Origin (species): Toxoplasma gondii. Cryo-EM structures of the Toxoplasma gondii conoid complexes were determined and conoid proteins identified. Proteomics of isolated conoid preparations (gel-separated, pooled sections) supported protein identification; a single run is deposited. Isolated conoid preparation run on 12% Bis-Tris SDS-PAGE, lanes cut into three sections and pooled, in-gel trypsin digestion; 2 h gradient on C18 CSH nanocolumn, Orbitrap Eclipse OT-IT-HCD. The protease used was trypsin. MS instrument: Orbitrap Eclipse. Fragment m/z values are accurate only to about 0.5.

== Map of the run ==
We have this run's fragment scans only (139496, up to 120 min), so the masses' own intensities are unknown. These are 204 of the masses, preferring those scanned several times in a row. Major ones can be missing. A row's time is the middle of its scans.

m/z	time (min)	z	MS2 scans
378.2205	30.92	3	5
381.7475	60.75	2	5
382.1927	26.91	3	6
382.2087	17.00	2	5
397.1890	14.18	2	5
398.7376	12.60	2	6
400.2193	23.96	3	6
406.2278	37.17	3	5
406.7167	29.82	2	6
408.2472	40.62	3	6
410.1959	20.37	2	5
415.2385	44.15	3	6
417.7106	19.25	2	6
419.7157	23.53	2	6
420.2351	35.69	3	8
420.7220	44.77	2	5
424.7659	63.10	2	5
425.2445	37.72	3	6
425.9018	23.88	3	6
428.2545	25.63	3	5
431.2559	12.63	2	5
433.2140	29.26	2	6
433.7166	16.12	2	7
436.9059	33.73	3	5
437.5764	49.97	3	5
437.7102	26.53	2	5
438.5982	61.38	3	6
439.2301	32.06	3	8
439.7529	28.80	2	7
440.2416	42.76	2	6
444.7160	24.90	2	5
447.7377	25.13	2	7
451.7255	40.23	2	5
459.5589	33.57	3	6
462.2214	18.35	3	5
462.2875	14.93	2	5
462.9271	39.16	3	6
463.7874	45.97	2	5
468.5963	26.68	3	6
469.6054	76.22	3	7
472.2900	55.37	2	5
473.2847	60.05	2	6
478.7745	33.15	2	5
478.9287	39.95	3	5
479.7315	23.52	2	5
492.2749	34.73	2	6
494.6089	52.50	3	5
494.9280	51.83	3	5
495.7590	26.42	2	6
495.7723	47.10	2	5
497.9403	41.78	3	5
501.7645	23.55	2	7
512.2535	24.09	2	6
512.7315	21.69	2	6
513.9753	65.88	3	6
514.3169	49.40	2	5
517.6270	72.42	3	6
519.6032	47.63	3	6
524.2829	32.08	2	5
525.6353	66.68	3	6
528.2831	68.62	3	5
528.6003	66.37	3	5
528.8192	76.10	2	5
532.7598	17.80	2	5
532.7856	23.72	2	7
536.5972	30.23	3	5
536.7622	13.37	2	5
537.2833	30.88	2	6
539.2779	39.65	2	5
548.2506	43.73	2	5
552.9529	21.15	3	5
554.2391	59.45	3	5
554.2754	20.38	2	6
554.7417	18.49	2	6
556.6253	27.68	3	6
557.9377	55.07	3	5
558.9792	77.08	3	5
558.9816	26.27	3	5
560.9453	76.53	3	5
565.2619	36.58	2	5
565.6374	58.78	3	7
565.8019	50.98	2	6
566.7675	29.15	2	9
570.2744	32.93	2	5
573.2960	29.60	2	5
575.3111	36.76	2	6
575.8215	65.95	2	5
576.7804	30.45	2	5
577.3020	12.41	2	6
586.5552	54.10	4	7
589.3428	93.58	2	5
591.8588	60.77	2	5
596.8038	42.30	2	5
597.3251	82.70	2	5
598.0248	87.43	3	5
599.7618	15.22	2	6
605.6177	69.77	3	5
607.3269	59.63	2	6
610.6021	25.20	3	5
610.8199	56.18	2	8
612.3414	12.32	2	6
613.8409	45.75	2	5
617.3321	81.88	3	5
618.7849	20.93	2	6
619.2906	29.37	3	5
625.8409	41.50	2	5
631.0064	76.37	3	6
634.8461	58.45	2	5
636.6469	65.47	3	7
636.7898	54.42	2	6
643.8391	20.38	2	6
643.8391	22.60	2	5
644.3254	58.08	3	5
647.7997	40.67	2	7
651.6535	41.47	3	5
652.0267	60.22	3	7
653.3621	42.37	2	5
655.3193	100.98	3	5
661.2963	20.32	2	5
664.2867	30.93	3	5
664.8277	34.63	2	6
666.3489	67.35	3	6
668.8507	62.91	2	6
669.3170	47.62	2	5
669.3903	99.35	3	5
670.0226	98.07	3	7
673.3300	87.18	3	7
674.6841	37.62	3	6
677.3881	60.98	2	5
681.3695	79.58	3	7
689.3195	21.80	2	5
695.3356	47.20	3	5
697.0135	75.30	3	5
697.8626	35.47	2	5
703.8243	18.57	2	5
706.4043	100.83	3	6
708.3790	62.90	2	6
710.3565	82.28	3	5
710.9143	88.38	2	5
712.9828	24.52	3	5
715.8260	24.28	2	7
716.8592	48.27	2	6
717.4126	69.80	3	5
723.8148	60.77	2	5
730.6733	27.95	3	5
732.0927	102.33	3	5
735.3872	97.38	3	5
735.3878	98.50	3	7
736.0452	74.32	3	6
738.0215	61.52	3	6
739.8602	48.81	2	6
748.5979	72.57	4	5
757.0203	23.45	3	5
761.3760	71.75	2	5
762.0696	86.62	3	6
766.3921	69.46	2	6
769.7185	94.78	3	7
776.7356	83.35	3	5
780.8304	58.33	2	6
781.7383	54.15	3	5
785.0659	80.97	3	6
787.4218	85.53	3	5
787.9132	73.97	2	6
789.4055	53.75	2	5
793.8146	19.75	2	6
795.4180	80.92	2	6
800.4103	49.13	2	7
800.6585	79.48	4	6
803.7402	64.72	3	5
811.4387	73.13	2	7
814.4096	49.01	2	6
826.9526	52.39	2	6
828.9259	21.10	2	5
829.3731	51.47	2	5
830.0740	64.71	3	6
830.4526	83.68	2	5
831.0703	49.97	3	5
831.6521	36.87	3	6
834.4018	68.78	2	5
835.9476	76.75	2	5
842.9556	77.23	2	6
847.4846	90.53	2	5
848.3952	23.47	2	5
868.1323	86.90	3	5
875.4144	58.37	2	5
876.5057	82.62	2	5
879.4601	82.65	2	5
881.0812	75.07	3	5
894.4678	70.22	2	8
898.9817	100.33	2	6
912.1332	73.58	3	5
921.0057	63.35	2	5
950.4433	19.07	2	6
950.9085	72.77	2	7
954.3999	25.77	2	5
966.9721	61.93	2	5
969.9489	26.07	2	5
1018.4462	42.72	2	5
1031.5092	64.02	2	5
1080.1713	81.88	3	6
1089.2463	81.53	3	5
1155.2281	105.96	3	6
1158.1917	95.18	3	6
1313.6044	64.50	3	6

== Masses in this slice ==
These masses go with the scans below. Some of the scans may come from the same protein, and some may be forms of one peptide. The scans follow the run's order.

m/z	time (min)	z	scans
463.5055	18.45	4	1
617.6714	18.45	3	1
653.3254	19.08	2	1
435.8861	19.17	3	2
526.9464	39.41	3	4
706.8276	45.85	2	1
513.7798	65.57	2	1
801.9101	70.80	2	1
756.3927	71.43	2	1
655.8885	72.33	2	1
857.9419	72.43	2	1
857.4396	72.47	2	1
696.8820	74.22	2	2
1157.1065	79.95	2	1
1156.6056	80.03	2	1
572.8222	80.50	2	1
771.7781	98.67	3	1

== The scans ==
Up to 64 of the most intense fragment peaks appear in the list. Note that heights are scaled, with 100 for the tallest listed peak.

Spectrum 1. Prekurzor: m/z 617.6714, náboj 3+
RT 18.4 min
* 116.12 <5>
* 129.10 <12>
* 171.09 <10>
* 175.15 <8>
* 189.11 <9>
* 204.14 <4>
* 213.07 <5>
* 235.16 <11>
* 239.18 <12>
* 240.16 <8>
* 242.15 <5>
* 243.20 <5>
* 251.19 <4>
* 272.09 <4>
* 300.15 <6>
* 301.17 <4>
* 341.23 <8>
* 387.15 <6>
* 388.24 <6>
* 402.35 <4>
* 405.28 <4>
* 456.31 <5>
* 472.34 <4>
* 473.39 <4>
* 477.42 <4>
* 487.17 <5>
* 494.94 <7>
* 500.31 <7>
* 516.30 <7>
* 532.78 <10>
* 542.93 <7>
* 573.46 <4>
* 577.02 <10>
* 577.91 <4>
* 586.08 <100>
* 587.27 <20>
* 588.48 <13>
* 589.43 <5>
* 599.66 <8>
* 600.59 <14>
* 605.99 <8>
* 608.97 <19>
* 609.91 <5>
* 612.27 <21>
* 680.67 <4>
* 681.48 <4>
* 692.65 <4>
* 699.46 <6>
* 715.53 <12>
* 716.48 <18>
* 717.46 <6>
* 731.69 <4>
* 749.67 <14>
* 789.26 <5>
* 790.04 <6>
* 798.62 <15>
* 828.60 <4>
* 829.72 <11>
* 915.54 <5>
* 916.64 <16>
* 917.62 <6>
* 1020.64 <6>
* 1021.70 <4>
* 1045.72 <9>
Best candidate: QKPHINIGTIGHVDHGK
ID confidence: secure
From: Elongation factor Tu, apicoplast (tufA, Q9TMM9)
Matched peaks: 129.10 y(1)-H2O+ or b(2)++, 171.09 y(3)++, 204.14 y(2)+, 239.18 b(2)-H2O+, 341.23 y(3)+, 456.31 y(4)+, 749.67 y(14)++, 1020.64 y(10)+, 1021.70 y(10)+ isotope

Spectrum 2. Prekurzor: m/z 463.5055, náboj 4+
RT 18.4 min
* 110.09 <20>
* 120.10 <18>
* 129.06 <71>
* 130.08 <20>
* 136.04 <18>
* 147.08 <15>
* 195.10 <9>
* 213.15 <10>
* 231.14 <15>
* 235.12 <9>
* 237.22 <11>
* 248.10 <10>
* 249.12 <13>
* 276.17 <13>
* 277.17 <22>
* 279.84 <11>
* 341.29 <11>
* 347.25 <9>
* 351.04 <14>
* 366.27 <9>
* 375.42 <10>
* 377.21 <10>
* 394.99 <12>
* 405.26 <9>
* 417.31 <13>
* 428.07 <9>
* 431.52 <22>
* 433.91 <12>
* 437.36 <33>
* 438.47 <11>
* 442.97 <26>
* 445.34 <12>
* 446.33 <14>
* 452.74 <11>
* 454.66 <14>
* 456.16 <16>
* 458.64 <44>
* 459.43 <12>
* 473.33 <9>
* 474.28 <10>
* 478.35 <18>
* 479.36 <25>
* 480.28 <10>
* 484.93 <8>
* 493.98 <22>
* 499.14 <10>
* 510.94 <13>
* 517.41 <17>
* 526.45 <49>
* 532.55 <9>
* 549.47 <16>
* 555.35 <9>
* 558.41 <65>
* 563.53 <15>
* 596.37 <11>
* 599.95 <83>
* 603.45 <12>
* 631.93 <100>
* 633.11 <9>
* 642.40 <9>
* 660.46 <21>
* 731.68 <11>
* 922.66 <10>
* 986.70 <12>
Best candidate: QKPHINIGTIGHVDHGK
ID confidence: secure
From: Elongation factor Tu, apicoplast (tufA, Q9TMM9)
Matched peaks: 110.09 imm H, 129.06 y(1)-H2O+ or b(2)++, 147.08 y(1)+, 341.29 y(3)+, 375.42 y(7)++, 456.16 y(4)+, 473.33 b(4)-H2O+ or y(9)-H2O++, 510.94 y(10)++, 555.35 y(5)+, 558.41 y(11)-H2O++

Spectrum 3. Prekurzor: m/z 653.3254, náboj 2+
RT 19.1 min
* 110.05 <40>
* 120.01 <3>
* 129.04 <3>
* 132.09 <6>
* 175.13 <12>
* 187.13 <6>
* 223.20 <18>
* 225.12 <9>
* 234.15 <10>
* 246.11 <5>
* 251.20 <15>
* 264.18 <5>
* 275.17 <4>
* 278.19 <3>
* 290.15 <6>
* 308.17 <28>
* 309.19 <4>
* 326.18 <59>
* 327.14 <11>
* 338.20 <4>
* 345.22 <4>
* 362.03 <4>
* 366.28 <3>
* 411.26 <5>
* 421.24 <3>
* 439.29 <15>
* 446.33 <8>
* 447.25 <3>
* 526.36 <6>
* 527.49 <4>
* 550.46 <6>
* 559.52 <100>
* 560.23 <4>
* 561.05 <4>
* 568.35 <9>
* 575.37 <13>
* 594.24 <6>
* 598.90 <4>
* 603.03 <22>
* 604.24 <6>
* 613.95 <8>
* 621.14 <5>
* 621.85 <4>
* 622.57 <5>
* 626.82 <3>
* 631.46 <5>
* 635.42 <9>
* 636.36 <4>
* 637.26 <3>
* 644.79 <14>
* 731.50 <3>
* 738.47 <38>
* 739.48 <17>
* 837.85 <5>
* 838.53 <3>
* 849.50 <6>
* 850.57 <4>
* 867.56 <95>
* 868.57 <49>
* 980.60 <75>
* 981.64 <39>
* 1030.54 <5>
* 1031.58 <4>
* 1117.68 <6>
Best candidate: TSHIEYETAVR
ID confidence: secure
From: Elongation factor Tu, apicoplast (tufA, Q9TMM9)
Matched peaks: 110.05 imm H, 175.13 y(1)+, 308.17 b(3)-H2O+, 326.18 b(3)+, 345.22 y(3)+, 411.26 a(4)+, 421.24 b(4)-H2O+, 439.29 b(4)+, 446.33 y(4)+, 447.25 y(4)+ isotope, 559.52 y(9)++, 568.35 b(5)+, 575.37 y(5)+, 603.03 y(10)++, 731.50 b(6)+, 738.47 y(6)+, 739.48 y(6)+ isotope, 849.50 y(7)-H2O+, 850.57 y(7)-H2O+ isotope, 867.56 y(7)+, 868.57 y(7)+ isotope, 980.60 y(8)+, 981.64 y(8)+ isotope, 1117.68 y(9)+

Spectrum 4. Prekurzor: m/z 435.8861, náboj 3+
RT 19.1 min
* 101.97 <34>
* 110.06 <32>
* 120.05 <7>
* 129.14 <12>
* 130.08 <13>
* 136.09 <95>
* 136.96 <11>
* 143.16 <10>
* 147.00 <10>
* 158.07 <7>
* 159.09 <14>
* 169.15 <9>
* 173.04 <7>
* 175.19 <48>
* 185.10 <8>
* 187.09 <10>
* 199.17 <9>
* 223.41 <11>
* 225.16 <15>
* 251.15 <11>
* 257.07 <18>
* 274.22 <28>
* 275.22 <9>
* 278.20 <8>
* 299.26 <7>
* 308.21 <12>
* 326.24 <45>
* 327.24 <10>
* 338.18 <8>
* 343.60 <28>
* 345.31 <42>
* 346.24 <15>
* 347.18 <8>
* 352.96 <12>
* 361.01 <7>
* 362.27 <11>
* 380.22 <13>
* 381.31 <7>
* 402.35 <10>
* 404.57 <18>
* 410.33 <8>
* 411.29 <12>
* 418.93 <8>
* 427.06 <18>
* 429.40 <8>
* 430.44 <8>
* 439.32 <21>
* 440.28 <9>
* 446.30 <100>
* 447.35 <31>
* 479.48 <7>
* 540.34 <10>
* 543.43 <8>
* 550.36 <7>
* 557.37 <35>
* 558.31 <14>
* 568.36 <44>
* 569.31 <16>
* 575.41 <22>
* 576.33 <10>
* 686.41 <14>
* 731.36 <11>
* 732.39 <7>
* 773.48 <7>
Same neutral mass as scan 3, in a different charge state and at about the same time. The peaks in common include scan 3's b(3)+, b(4)+, b(5)+, b(6)+, y(1)+, y(3)+, y(4)+ and y(5)+.
Best candidate: TSHIEYETAVR
ID confidence: secure
From: Elongation factor Tu, apicoplast (tufA, Q9TMM9)
Matched peaks: 110.06 imm H, 136.09 imm Y, 158.07 y(1)-NH3+, 175.19 y(1)+, 274.22 y(2)+, 308.21 b(3)-H2O+, 326.24 b(3)+, 345.31 y(3)+, 411.29 a(4)+, 429.40 y(4)-NH3+, 439.32 b(4)+, 446.30 y(4)+, 447.35 y(4)+ isotope, 568.36 b(5)+, 569.31 b(5)+ isotope, 575.41 y(5)+, 576.33 y(5)+ isotope, 731.36 b(6)+

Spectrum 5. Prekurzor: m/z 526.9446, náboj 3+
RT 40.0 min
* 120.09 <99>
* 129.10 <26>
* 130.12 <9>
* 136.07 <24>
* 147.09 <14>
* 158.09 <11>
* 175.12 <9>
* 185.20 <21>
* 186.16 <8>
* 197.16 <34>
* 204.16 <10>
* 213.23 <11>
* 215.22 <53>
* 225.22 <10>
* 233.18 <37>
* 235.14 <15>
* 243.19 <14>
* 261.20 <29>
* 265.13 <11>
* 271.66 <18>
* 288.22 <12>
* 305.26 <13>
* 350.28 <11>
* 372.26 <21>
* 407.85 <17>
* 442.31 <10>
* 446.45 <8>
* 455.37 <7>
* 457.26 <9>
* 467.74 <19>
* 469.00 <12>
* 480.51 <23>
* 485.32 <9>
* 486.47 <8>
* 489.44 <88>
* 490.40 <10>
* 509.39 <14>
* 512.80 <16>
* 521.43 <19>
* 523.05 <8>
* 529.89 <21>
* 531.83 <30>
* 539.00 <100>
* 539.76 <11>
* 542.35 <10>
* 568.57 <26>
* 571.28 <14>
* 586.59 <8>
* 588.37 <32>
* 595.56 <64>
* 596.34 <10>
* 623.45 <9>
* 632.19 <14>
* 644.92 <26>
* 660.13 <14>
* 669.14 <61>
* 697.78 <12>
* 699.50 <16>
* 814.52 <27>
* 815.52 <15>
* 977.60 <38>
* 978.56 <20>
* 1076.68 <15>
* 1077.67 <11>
Best candidate: ELFLVYDKEHTGK
ID confidence: secure
From: Myosin light chain MLC4, putative (TGME49_294390, A0A125YQD5)
Matched peaks: 120.09 imm F, 129.10 y(1)-H2O+, 136.07 imm Y, 147.09 y(1)+, 204.16 y(2)+, 215.22 a(2)+, 225.22 b(2)-H2O+, 243.19 b(2)+, 288.22 y(3)-NH3+, 305.26 y(3)+, 350.28 y(6)++, 372.26 b(3)-H2O+, 407.85 y(7)++, 442.31 y(4)+, 446.45 y(11)+++, 485.32 b(4)-H2O+, 489.44 y(8)++, 539.00 y(9)++, 571.28 y(5)+, 595.56 y(10)++, 669.14 y(11)++, 699.50 y(6)+, 814.52 y(7)+, 815.52 y(7)+ isotope, 977.60 y(8)+, 978.56 y(8)+ isotope, 1076.68 y(9)+, 1077.67 y(9)+ isotope

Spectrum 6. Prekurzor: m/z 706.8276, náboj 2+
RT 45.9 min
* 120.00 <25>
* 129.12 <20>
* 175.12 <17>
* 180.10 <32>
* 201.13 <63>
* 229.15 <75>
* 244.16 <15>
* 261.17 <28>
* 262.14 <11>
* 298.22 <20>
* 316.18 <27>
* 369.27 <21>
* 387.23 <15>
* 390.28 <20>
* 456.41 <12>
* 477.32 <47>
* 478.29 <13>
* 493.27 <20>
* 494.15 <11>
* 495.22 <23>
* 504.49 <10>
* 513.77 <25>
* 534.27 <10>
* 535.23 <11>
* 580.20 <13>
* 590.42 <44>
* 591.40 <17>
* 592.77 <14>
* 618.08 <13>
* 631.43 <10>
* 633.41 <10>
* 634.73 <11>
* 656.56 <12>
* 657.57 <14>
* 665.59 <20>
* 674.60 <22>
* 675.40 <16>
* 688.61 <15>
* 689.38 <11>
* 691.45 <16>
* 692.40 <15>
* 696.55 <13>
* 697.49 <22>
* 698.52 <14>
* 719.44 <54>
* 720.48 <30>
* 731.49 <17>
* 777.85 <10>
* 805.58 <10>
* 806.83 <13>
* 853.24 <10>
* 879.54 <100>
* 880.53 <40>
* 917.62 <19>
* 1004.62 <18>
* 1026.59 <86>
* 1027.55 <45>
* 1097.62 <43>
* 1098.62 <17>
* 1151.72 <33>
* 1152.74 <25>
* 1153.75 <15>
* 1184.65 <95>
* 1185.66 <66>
Best candidate: VESAFC[Carbamidomethyl]EISGASR
ID confidence: secure
From: Myosin light chain MLC4, putative (TGME49_294390, A0A125YQD5)
Matched peaks: 175.12 y(1)+, 201.13 a(2)+, 229.15 b(2)+, 298.22 b(3)-H2O+, 316.18 b(3)+, 369.27 b(4)-H2O+, 387.23 b(4)+, 390.28 y(4)+, 477.32 y(5)+, 478.29 y(5)+ isotope, 534.27 b(5)+, 590.42 y(6)+, 591.40 y(6)+ isotope, 657.57 y(12)++, 719.44 y(7)+, 720.48 y(7)+ isotope, 879.54 y(8)+, 880.53 y(8)+ isotope, 1026.59 y(9)+, 1027.55 y(9)+ isotope, 1097.62 y(10)+, 1098.62 y(10)+ isotope, 1151.72 b(11)+, 1152.74 b(11)+ isotope, 1184.65 y(11)+, 1185.66 y(11)+ isotope

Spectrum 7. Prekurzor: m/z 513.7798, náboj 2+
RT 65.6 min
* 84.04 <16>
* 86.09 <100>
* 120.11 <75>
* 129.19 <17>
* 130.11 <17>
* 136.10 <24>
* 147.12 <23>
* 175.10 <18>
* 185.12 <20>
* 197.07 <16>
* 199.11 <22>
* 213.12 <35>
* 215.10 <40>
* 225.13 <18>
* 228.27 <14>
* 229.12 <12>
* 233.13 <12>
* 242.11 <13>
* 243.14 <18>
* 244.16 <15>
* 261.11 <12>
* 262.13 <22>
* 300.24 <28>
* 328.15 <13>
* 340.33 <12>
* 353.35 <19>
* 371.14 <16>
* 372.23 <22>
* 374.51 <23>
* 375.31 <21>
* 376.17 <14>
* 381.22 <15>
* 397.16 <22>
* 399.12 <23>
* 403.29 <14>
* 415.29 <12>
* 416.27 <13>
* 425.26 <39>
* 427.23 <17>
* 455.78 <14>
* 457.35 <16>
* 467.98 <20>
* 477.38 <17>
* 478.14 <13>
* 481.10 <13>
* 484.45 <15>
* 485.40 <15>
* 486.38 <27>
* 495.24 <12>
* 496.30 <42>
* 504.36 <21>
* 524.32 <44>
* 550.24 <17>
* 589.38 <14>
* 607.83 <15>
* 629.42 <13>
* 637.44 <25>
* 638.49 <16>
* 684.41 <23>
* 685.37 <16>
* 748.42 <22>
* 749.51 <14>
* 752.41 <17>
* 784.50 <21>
Compared with scan 5, the neutral mass is about 552.27 Da lighter. Shared peaks include scan 5's b(2)+ and y(1)+. Moved by the same mass: that scan's y(7)+ to 262.13 (y(2)+ here), y(8)+ to 425.26 (y(3)+ here), y(9)+ to 524.32 (y(4)+ here).
Best candidate: ELFLVYDK
ID confidence: probable
From: Myosin light chain MLC4, putative (TGME49_294390, A0A125YQD5)
Matched peaks: 86.09 imm L/I, 120.11 imm F, 129.19 y(1)-H2O+, 130.11 y(1)-NH3+, 136.10 imm Y, 147.12 y(1)+, 215.10 a(2)+, 225.13 b(2)-H2O+, 243.14 b(2)+, 262.13 y(2)+, 372.23 b(3)-H2O+, 425.26 y(3)+, 524.32 y(4)+, 637.44 y(5)+, 784.50 y(6)+

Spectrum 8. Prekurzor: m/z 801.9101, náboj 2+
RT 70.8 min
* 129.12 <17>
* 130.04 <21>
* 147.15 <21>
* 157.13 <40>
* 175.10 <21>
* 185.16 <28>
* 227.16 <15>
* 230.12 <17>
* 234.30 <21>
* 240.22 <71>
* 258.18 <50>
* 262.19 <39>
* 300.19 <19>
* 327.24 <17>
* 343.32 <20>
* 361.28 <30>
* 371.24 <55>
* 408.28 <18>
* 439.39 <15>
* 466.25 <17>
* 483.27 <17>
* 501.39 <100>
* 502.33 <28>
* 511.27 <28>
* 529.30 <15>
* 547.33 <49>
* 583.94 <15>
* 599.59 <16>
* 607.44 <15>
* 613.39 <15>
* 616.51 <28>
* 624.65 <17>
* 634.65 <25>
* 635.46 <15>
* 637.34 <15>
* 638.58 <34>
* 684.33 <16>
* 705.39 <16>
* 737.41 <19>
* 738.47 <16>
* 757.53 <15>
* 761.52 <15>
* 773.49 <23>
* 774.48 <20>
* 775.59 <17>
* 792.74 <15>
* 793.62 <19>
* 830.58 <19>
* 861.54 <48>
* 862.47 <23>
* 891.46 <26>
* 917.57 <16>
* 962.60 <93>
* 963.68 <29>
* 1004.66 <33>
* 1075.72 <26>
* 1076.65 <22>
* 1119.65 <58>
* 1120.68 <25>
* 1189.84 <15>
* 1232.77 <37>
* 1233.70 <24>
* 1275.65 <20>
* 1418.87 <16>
Best candidate: ALDNNLTSNIWVDK
ID confidence: secure
From: Elongation factor Tu, apicoplast (tufA, Q9TMM9)
Matched peaks: 129.12 y(1)-H2O+, 147.15 y(1)+, 157.13 a(2)+, 185.16 b(2)+, 262.19 y(2)+, 300.19 b(3)+, 343.32 y(3)-H2O+, 361.28 y(3)+, 511.27 b(5)-NH3+, 529.30 y(4)-H2O+ or y(9)-H2O++, 547.33 y(4)+, 613.39 a(6)+, 757.53 y(6)-NH3+ or y(13)-H2O++, 774.48 y(6)+, 861.54 y(7)+, 862.47 y(7)+ isotope, 962.60 y(8)+, 963.68 y(8)+ isotope, 1075.72 y(9)+, 1076.65 y(9)+ isotope, 1418.87 y(12)+

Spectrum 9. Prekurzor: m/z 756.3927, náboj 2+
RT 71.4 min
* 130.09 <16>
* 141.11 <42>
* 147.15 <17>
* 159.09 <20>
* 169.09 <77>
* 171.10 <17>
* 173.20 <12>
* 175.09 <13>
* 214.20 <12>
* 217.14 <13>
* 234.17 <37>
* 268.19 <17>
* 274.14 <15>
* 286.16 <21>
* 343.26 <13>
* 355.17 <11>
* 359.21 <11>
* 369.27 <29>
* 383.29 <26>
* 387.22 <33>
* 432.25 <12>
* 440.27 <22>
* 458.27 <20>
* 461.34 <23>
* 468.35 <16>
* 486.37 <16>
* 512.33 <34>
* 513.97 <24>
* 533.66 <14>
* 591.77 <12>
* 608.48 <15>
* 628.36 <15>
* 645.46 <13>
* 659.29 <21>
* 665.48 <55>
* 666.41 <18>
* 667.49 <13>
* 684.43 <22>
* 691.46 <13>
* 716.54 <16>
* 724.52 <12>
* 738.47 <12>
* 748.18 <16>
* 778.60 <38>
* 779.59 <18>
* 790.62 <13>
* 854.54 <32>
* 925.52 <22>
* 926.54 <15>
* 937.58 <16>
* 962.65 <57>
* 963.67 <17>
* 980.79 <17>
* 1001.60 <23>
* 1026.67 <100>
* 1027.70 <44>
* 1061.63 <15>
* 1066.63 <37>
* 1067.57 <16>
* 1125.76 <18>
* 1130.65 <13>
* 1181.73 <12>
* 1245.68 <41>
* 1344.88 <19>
Best candidate: LGDTVTM[Oxidation]LGFNISK
ID confidence: secure
From: Elongation factor Tu, apicoplast (tufA, Q9TMM9)
Matched peaks: 130.09 y(1)-NH3+, 147.15 y(1)+, 171.10 b(2)+, 217.14 y(2)-NH3+, 234.17 y(2)+, 268.19 b(3)-H2O+, 286.16 b(3)+, 359.21 a(4)+, 369.27 b(4)-H2O+, 387.22 b(4)+, 458.27 a(5)+, 461.34 y(4)+, 468.35 b(5)-H2O+, 486.37 b(5)+, 513.97 y(9)++, 608.48 y(5)+, 665.48 y(6)+, 666.41 y(6)+ isotope, 778.60 y(7)+, 779.59 y(7)+ isotope, 925.52 y(8)+, 926.54 y(8)+ isotope, 1026.67 y(9)+, 1027.70 y(9)+ isotope, 1125.76 y(10)+

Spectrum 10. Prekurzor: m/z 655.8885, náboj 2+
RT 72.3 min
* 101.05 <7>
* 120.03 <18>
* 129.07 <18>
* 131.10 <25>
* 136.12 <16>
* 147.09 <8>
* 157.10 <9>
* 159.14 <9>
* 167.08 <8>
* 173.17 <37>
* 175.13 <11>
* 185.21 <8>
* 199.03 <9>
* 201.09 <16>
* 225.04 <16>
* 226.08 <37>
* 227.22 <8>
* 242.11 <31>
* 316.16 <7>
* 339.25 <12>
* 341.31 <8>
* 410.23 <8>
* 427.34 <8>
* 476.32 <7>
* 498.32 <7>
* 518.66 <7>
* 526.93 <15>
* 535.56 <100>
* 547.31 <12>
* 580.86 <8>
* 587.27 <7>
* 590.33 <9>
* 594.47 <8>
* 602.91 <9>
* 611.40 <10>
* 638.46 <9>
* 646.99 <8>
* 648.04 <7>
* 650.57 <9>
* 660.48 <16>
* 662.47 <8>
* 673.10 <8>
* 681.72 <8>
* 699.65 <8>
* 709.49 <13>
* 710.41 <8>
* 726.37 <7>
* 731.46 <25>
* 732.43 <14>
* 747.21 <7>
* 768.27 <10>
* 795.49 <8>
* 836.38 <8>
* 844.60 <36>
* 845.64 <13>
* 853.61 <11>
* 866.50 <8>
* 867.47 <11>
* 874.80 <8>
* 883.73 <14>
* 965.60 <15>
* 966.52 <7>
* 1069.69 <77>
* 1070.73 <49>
Best candidate: LQPQLALADLTK
ID confidence: secure
From: RAP domain-containing protein (TGME49_213420, S8FC14)
Matched peaks: 129.07 y(1)-H2O+, 147.09 y(1)+, 242.11 b(2)+, 339.25 b(3)+, 476.32 y(4)+, 535.56 y(10)++, 547.31 y(5)+, 646.99 precursor-H2O++, 660.48 y(6)+, 731.46 y(7)+, 732.43 y(7)+ isotope, 844.60 y(8)+, 845.64 y(8)+ isotope, 1069.69 y(10)+, 1070.73 y(10)+ isotope

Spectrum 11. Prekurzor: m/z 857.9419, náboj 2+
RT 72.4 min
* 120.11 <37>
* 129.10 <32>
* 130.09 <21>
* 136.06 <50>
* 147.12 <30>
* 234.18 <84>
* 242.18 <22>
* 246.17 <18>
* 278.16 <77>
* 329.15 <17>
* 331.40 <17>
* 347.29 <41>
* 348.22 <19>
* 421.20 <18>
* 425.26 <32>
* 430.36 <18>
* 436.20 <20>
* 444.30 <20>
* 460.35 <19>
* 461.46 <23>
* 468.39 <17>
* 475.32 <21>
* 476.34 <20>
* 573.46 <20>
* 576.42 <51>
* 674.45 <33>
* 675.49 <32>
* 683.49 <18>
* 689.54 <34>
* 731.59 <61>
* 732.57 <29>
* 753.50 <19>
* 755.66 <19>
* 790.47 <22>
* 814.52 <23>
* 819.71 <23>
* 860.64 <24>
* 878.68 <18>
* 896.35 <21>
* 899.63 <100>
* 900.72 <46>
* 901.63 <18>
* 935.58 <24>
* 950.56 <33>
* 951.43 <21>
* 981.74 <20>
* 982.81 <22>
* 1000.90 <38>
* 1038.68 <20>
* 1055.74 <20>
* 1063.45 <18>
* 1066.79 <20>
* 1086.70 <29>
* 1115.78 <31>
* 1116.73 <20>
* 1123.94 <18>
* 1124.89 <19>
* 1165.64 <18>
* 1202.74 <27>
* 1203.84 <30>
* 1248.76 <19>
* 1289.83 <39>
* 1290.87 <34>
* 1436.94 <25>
Best candidate: YNFSSDTPIITGSALK as its M+1 isotope
ID confidence: secure
From: Elongation factor Tu, apicoplast (tufA, Q9TMM9)
Matched peaks: 120.11 imm F, 129.10 y(1)-H2O+, 147.12 y(1)+, 242.18 y(2)-H2O+, 278.16 b(2)+, 331.40 y(3)+, 425.26 b(3)+, 475.32 y(5)+, 576.42 y(6)+, 689.54 y(7)+, 899.63 y(9)+, 900.72 y(9)+ isotope, 1115.78 y(11)+, 1116.73 y(11)+ isotope, 1202.74 y(12)+, 1289.83 y(13)+, 1290.87 y(13)+ isotope, 1436.94 y(14)+

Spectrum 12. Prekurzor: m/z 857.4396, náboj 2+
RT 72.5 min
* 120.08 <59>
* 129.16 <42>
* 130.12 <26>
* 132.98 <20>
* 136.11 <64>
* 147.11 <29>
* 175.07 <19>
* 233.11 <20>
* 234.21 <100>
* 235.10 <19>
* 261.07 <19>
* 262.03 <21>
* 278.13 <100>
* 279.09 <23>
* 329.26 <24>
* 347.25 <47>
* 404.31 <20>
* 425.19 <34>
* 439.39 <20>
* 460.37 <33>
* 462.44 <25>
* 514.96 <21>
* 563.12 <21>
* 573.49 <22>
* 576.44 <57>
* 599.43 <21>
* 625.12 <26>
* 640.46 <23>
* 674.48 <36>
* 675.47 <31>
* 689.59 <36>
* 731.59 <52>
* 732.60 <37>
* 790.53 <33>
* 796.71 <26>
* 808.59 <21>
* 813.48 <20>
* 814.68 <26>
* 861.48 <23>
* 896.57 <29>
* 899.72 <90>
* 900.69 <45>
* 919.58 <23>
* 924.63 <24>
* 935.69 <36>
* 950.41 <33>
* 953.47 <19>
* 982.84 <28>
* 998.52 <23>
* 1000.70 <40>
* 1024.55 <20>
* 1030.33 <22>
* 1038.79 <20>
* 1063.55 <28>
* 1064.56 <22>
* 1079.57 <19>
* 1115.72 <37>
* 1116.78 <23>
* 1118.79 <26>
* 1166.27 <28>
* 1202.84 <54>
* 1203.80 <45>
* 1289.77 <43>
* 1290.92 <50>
Best candidate: YNFSSDTPIITGSALK
ID confidence: secure
From: Elongation factor Tu, apicoplast (tufA, Q9TMM9)
Matched peaks: 120.08 imm F, 129.16 y(1)-H2O+, 147.11 y(1)+, 261.07 b(2)-NH3+, 278.13 b(2)+, 425.19 b(3)+, 576.44 y(6)+, 599.43 b(5)+, 689.59 y(7)+, 899.72 y(9)+, 900.69 y(9)+ isotope, 1000.70 y(10)+, 1115.72 y(11)+, 1116.78 y(11)+ isotope, 1202.84 y(12)+, 1203.80 y(12)+ isotope, 1289.77 y(13)+

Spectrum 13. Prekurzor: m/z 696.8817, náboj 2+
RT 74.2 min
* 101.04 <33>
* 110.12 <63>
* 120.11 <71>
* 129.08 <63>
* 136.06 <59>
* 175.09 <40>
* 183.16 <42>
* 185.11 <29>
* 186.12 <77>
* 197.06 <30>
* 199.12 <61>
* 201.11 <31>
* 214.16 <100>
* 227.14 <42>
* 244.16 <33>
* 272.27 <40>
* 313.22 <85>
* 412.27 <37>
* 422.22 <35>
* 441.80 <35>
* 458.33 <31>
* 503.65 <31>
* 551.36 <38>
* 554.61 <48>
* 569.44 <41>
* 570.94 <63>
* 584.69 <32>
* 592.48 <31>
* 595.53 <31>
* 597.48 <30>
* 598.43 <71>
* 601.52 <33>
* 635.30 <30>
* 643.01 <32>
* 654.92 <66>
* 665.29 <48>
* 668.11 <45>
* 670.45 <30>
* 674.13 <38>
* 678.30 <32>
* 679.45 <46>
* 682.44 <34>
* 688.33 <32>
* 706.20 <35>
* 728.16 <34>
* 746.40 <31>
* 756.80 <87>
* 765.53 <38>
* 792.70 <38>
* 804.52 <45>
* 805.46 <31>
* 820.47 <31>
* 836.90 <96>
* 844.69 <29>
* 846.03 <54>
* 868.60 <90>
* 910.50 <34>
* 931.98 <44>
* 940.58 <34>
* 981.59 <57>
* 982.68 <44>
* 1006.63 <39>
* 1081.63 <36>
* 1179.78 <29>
Best candidate: NVVVIGLEM[Oxidation]FQK
ID confidence: probable
From: Elongation factor Tu, apicoplast (tufA, Q9TMM9)
Matched peaks: 120.11 imm F, 186.12 a(2)+, 197.06 b(2)-NH3+, 214.16 b(2)+, 313.22 b(3)+, 412.27 b(4)+, 422.22 y(3)+, 551.36 y(4)-H2O+, 569.44 y(4)+, 688.33 precursor-H2O++, 868.60 y(7)+, 981.59 y(8)+, 982.68 y(8)+ isotope, 1179.78 y(10)+

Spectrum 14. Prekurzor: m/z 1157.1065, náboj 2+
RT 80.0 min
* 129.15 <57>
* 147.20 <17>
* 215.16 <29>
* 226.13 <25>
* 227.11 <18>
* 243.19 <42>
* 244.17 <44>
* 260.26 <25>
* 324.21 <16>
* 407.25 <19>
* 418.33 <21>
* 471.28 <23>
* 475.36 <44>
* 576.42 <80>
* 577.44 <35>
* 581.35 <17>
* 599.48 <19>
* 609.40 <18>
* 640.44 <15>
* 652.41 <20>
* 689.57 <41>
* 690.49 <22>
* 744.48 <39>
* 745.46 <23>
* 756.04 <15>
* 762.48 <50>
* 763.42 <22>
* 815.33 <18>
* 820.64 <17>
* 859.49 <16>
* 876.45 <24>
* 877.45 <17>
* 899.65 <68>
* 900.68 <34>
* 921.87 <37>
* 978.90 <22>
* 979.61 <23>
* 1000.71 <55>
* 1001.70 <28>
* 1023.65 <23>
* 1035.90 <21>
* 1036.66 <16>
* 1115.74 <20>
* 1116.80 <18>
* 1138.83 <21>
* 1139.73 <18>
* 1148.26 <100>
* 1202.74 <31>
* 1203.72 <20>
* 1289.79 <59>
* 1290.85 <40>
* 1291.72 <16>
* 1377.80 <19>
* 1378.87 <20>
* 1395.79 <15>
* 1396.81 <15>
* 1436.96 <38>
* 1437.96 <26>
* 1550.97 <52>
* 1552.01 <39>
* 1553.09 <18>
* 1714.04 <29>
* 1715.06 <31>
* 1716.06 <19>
Best candidate: ELLDKYNFSSDTPIITGSALK as its M+1 isotope
ID confidence: secure
From: Elongation factor Tu, apicoplast (tufA, Q9TMM9)
Matched peaks: 129.15 y(1)-H2O+, 147.20 y(1)+, 215.16 a(2)+, 243.19 b(2)+, 260.26 y(2)+, 418.33 y(4)+, 471.28 b(4)+, 475.36 y(5)+, 576.42 y(6)+, 577.44 y(6)+ isotope, 581.35 b(5)-H2O+, 599.48 b(5)+, 689.57 y(7)+, 690.49 y(7)+ isotope, 744.48 b(6)-H2O+, 756.04 b(13)++, 762.48 b(6)+, 763.42 b(6)+ isotope, 859.49 b(7)-NH3+, 876.45 b(7)+, 899.65 y(9)+, 900.68 y(9)+ isotope, 921.87 y(17)++, 1000.71 y(10)+, 1001.70 y(10)+ isotope, 1023.65 b(8)+, 1035.90 y(19)++, 1115.74 y(11)+, 1116.80 y(11)+ isotope, 1202.74 y(12)+, 1203.72 y(12)+ isotope, 1289.79 y(13)+, 1290.85 y(13)+ isotope, 1395.79 b(12)-H2O+, 1396.81 b(12)-H2O+ isotope, 1436.96 y(14)+, 1437.96 y(14)+ isotope, 1550.97 y(15)+, 1552.01 y(15)+ isotope, 1714.04 y(16)+, 1715.06 y(16)+ isotope

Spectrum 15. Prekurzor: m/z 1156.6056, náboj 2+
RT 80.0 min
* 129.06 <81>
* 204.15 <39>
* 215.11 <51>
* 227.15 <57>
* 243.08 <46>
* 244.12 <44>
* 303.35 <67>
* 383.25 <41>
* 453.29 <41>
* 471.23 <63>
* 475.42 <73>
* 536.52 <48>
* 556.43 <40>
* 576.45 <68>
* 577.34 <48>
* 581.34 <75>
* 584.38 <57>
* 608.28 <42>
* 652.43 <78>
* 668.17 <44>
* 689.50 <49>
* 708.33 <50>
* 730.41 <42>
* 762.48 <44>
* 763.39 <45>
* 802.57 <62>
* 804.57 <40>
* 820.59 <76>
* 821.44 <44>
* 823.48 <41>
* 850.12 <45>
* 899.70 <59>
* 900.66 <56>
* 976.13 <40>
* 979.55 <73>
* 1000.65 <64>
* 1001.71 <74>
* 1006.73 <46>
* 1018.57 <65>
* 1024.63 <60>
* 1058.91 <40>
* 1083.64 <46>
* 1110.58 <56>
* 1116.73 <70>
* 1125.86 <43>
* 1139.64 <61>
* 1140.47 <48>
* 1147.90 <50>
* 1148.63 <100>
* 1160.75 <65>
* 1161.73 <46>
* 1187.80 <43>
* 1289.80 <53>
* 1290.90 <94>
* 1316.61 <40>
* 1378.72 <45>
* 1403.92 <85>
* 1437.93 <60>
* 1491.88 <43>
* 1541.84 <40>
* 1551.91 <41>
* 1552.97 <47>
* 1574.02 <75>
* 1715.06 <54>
Compared with scan 12, this peptide measures about 598.33 Da heavier. Shared peaks include scan 12's y(6)+, y(7)+, y(9)+, y(10)+ and y(13)+.
Best candidate: ELLDKYNFSSDTPIITGSALK
ID confidence: secure
From: Elongation factor Tu, apicoplast (tufA, Q9TMM9)
Matched peaks: 243.08 b(2)+, 453.29 b(4)-H2O+, 471.23 b(4)+, 475.42 y(5)+, 576.45 y(6)+, 689.50 y(7)+, 762.48 b(6)+, 802.57 y(8)+, 899.70 y(9)+, 1000.65 y(10)+, 1110.58 b(9)+, 1147.90 precursor-H2O++, 1289.80 y(13)+

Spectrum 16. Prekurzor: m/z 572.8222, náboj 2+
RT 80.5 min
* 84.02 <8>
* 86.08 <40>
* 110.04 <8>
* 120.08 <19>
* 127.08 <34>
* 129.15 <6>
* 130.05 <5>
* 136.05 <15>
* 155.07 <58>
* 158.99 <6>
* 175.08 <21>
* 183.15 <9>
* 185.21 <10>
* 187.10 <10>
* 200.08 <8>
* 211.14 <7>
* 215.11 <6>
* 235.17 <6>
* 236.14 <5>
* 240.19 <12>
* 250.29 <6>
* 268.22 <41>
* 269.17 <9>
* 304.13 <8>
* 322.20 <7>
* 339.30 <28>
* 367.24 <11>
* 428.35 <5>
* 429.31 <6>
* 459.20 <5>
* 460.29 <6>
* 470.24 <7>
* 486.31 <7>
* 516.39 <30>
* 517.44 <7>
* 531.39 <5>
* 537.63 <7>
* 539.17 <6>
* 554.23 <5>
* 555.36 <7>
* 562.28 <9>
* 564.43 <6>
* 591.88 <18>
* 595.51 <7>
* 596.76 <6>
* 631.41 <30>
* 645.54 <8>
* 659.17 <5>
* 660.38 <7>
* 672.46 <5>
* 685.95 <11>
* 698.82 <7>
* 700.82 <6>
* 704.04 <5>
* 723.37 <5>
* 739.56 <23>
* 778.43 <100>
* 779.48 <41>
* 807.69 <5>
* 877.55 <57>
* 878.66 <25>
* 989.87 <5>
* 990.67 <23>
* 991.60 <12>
Best candidate: GPLVFDVLER
ID confidence: secure
From: RAP domain-containing protein (TGME49_213420, S8FC14)
Matched peaks: 86.08 imm L/I, 120.08 imm F, 127.08 a(2)+, 155.07 b(2)+, 175.08 y(1)+, 240.19 a(3)+, 250.29 b(3)-H2O+, 268.22 b(3)+, 304.13 y(2)+, 339.30 a(4)+, 367.24 b(4)+, 486.31 a(5)+, 516.39 y(4)+, 517.44 y(4)+ isotope, 631.41 y(5)+, 778.43 y(6)+, 779.48 y(6)+ isotope, 877.55 y(7)+, 878.66 y(7)+ isotope, 990.67 y(8)+, 991.60 y(8)+ isotope

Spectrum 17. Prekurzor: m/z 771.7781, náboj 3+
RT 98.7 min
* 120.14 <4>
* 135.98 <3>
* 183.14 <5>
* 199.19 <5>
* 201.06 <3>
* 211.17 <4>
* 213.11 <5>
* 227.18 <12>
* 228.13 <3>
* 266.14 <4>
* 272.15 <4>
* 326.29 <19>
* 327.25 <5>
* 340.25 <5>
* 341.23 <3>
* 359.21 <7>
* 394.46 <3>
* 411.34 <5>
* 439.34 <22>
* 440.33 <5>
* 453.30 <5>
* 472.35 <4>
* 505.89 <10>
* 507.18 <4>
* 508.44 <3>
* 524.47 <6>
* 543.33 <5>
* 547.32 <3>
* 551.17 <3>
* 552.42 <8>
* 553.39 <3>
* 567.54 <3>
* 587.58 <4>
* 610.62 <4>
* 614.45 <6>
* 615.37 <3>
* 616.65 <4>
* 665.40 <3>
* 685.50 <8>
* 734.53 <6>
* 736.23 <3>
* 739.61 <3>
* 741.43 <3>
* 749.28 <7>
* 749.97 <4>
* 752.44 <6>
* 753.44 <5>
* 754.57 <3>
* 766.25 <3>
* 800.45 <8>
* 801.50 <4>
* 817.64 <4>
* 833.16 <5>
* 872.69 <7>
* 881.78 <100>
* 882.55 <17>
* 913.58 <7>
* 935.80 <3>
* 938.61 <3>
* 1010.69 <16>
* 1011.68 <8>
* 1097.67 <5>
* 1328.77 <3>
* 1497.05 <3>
Best candidate: LLVLLPPAPASGSSPLDAAALSPR
ID confidence: secure
From: RAP domain-containing protein (TGME49_213420, S8FC14)
Matched peaks: 199.19 a(2)+, 227.18 b(2)+, 326.29 b(3)+, 359.21 y(3)+, 411.34 a(4)+, 439.34 b(4)+, 440.33 b(4)+ isotope, 472.35 y(4)+, 505.89 y(10)++, 524.47 a(5)+, 543.33 y(5)+, 552.42 b(5)+, 553.39 b(5)+ isotope, 614.45 y(6)+, 615.37 y(6)+ isotope, 685.50 y(7)+, 800.45 y(8)+, 801.50 y(8)+ isotope, 817.64 b(8)+, 833.16 y(18)++, 881.78 y(19)++, 913.58 y(9)+, 1010.69 y(10)+, 1011.68 y(10)+ isotope, 1097.67 y(11)+, 1328.77 y(14)+

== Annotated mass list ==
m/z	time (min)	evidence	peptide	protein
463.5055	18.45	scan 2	QKPHINIGTIGHVDHGK	tufA
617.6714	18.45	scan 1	QKPHINIGTIGHVDHGK	tufA
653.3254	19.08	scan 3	TSHIEYETAVR	tufA
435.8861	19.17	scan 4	TSHIEYETAVR	tufA
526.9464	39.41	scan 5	ELFLVYDKEHTGK	Myosin light chain MLC4, putative (A0A125YQD5)
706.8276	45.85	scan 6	VESAFC[Carbamidomethyl]EISGASR	Myosin light chain MLC4, putative (A0A125YQD5)
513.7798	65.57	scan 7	ELFLVYDK	Myosin light chain MLC4, putative (A0A125YQD5)
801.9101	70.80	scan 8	ALDNNLTSNIWVDK	tufA
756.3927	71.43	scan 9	LGDTVTM[Oxidation]LGFNISK	tufA
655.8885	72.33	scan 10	LQPQLALADLTK	RAP domain-containing protein (S8FC14)
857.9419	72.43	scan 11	YNFSSDTPIITGSALK as its M+1 isotope	tufA
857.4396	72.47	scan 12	YNFSSDTPIITGSALK	tufA
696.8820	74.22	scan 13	NVVVIGLEM[Oxidation]FQK	tufA
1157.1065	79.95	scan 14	ELLDKYNFSSDTPIITGSALK as its M+1 isotope	tufA
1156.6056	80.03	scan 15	ELLDKYNFSSDTPIITGSALK	tufA
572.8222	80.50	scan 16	GPLVFDVLER	RAP domain-containing protein (S8FC14)
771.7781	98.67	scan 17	LLVLLPPAPASGSSPLDAAALSPR	RAP domain-containing protein (S8FC14)

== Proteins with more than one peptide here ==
- Scans 1, 2, 3, 4, 8, 9, 11, 12, 13, 14 and 15: 7 peptides of Elongation factor Tu, apicoplast (tufA, Q9TMM9). These scans cover residues 9-25, 65-75, 156-190 and 241-266 of its 401 residues.
- Scans 5, 6 and 7: 3 peptides of Myosin light chain MLC4, putative (TGME49_294390, A0A125YQD5). These scans cover residues 35-47 and 106-118 of its 172 residues.
- Scans 10, 16 and 17: 3 peptides of RAP domain-containing protein (TGME49_213420, S8FC14). These scans cover residues 325-348, 464-475 and 592-601 of its 713 residues.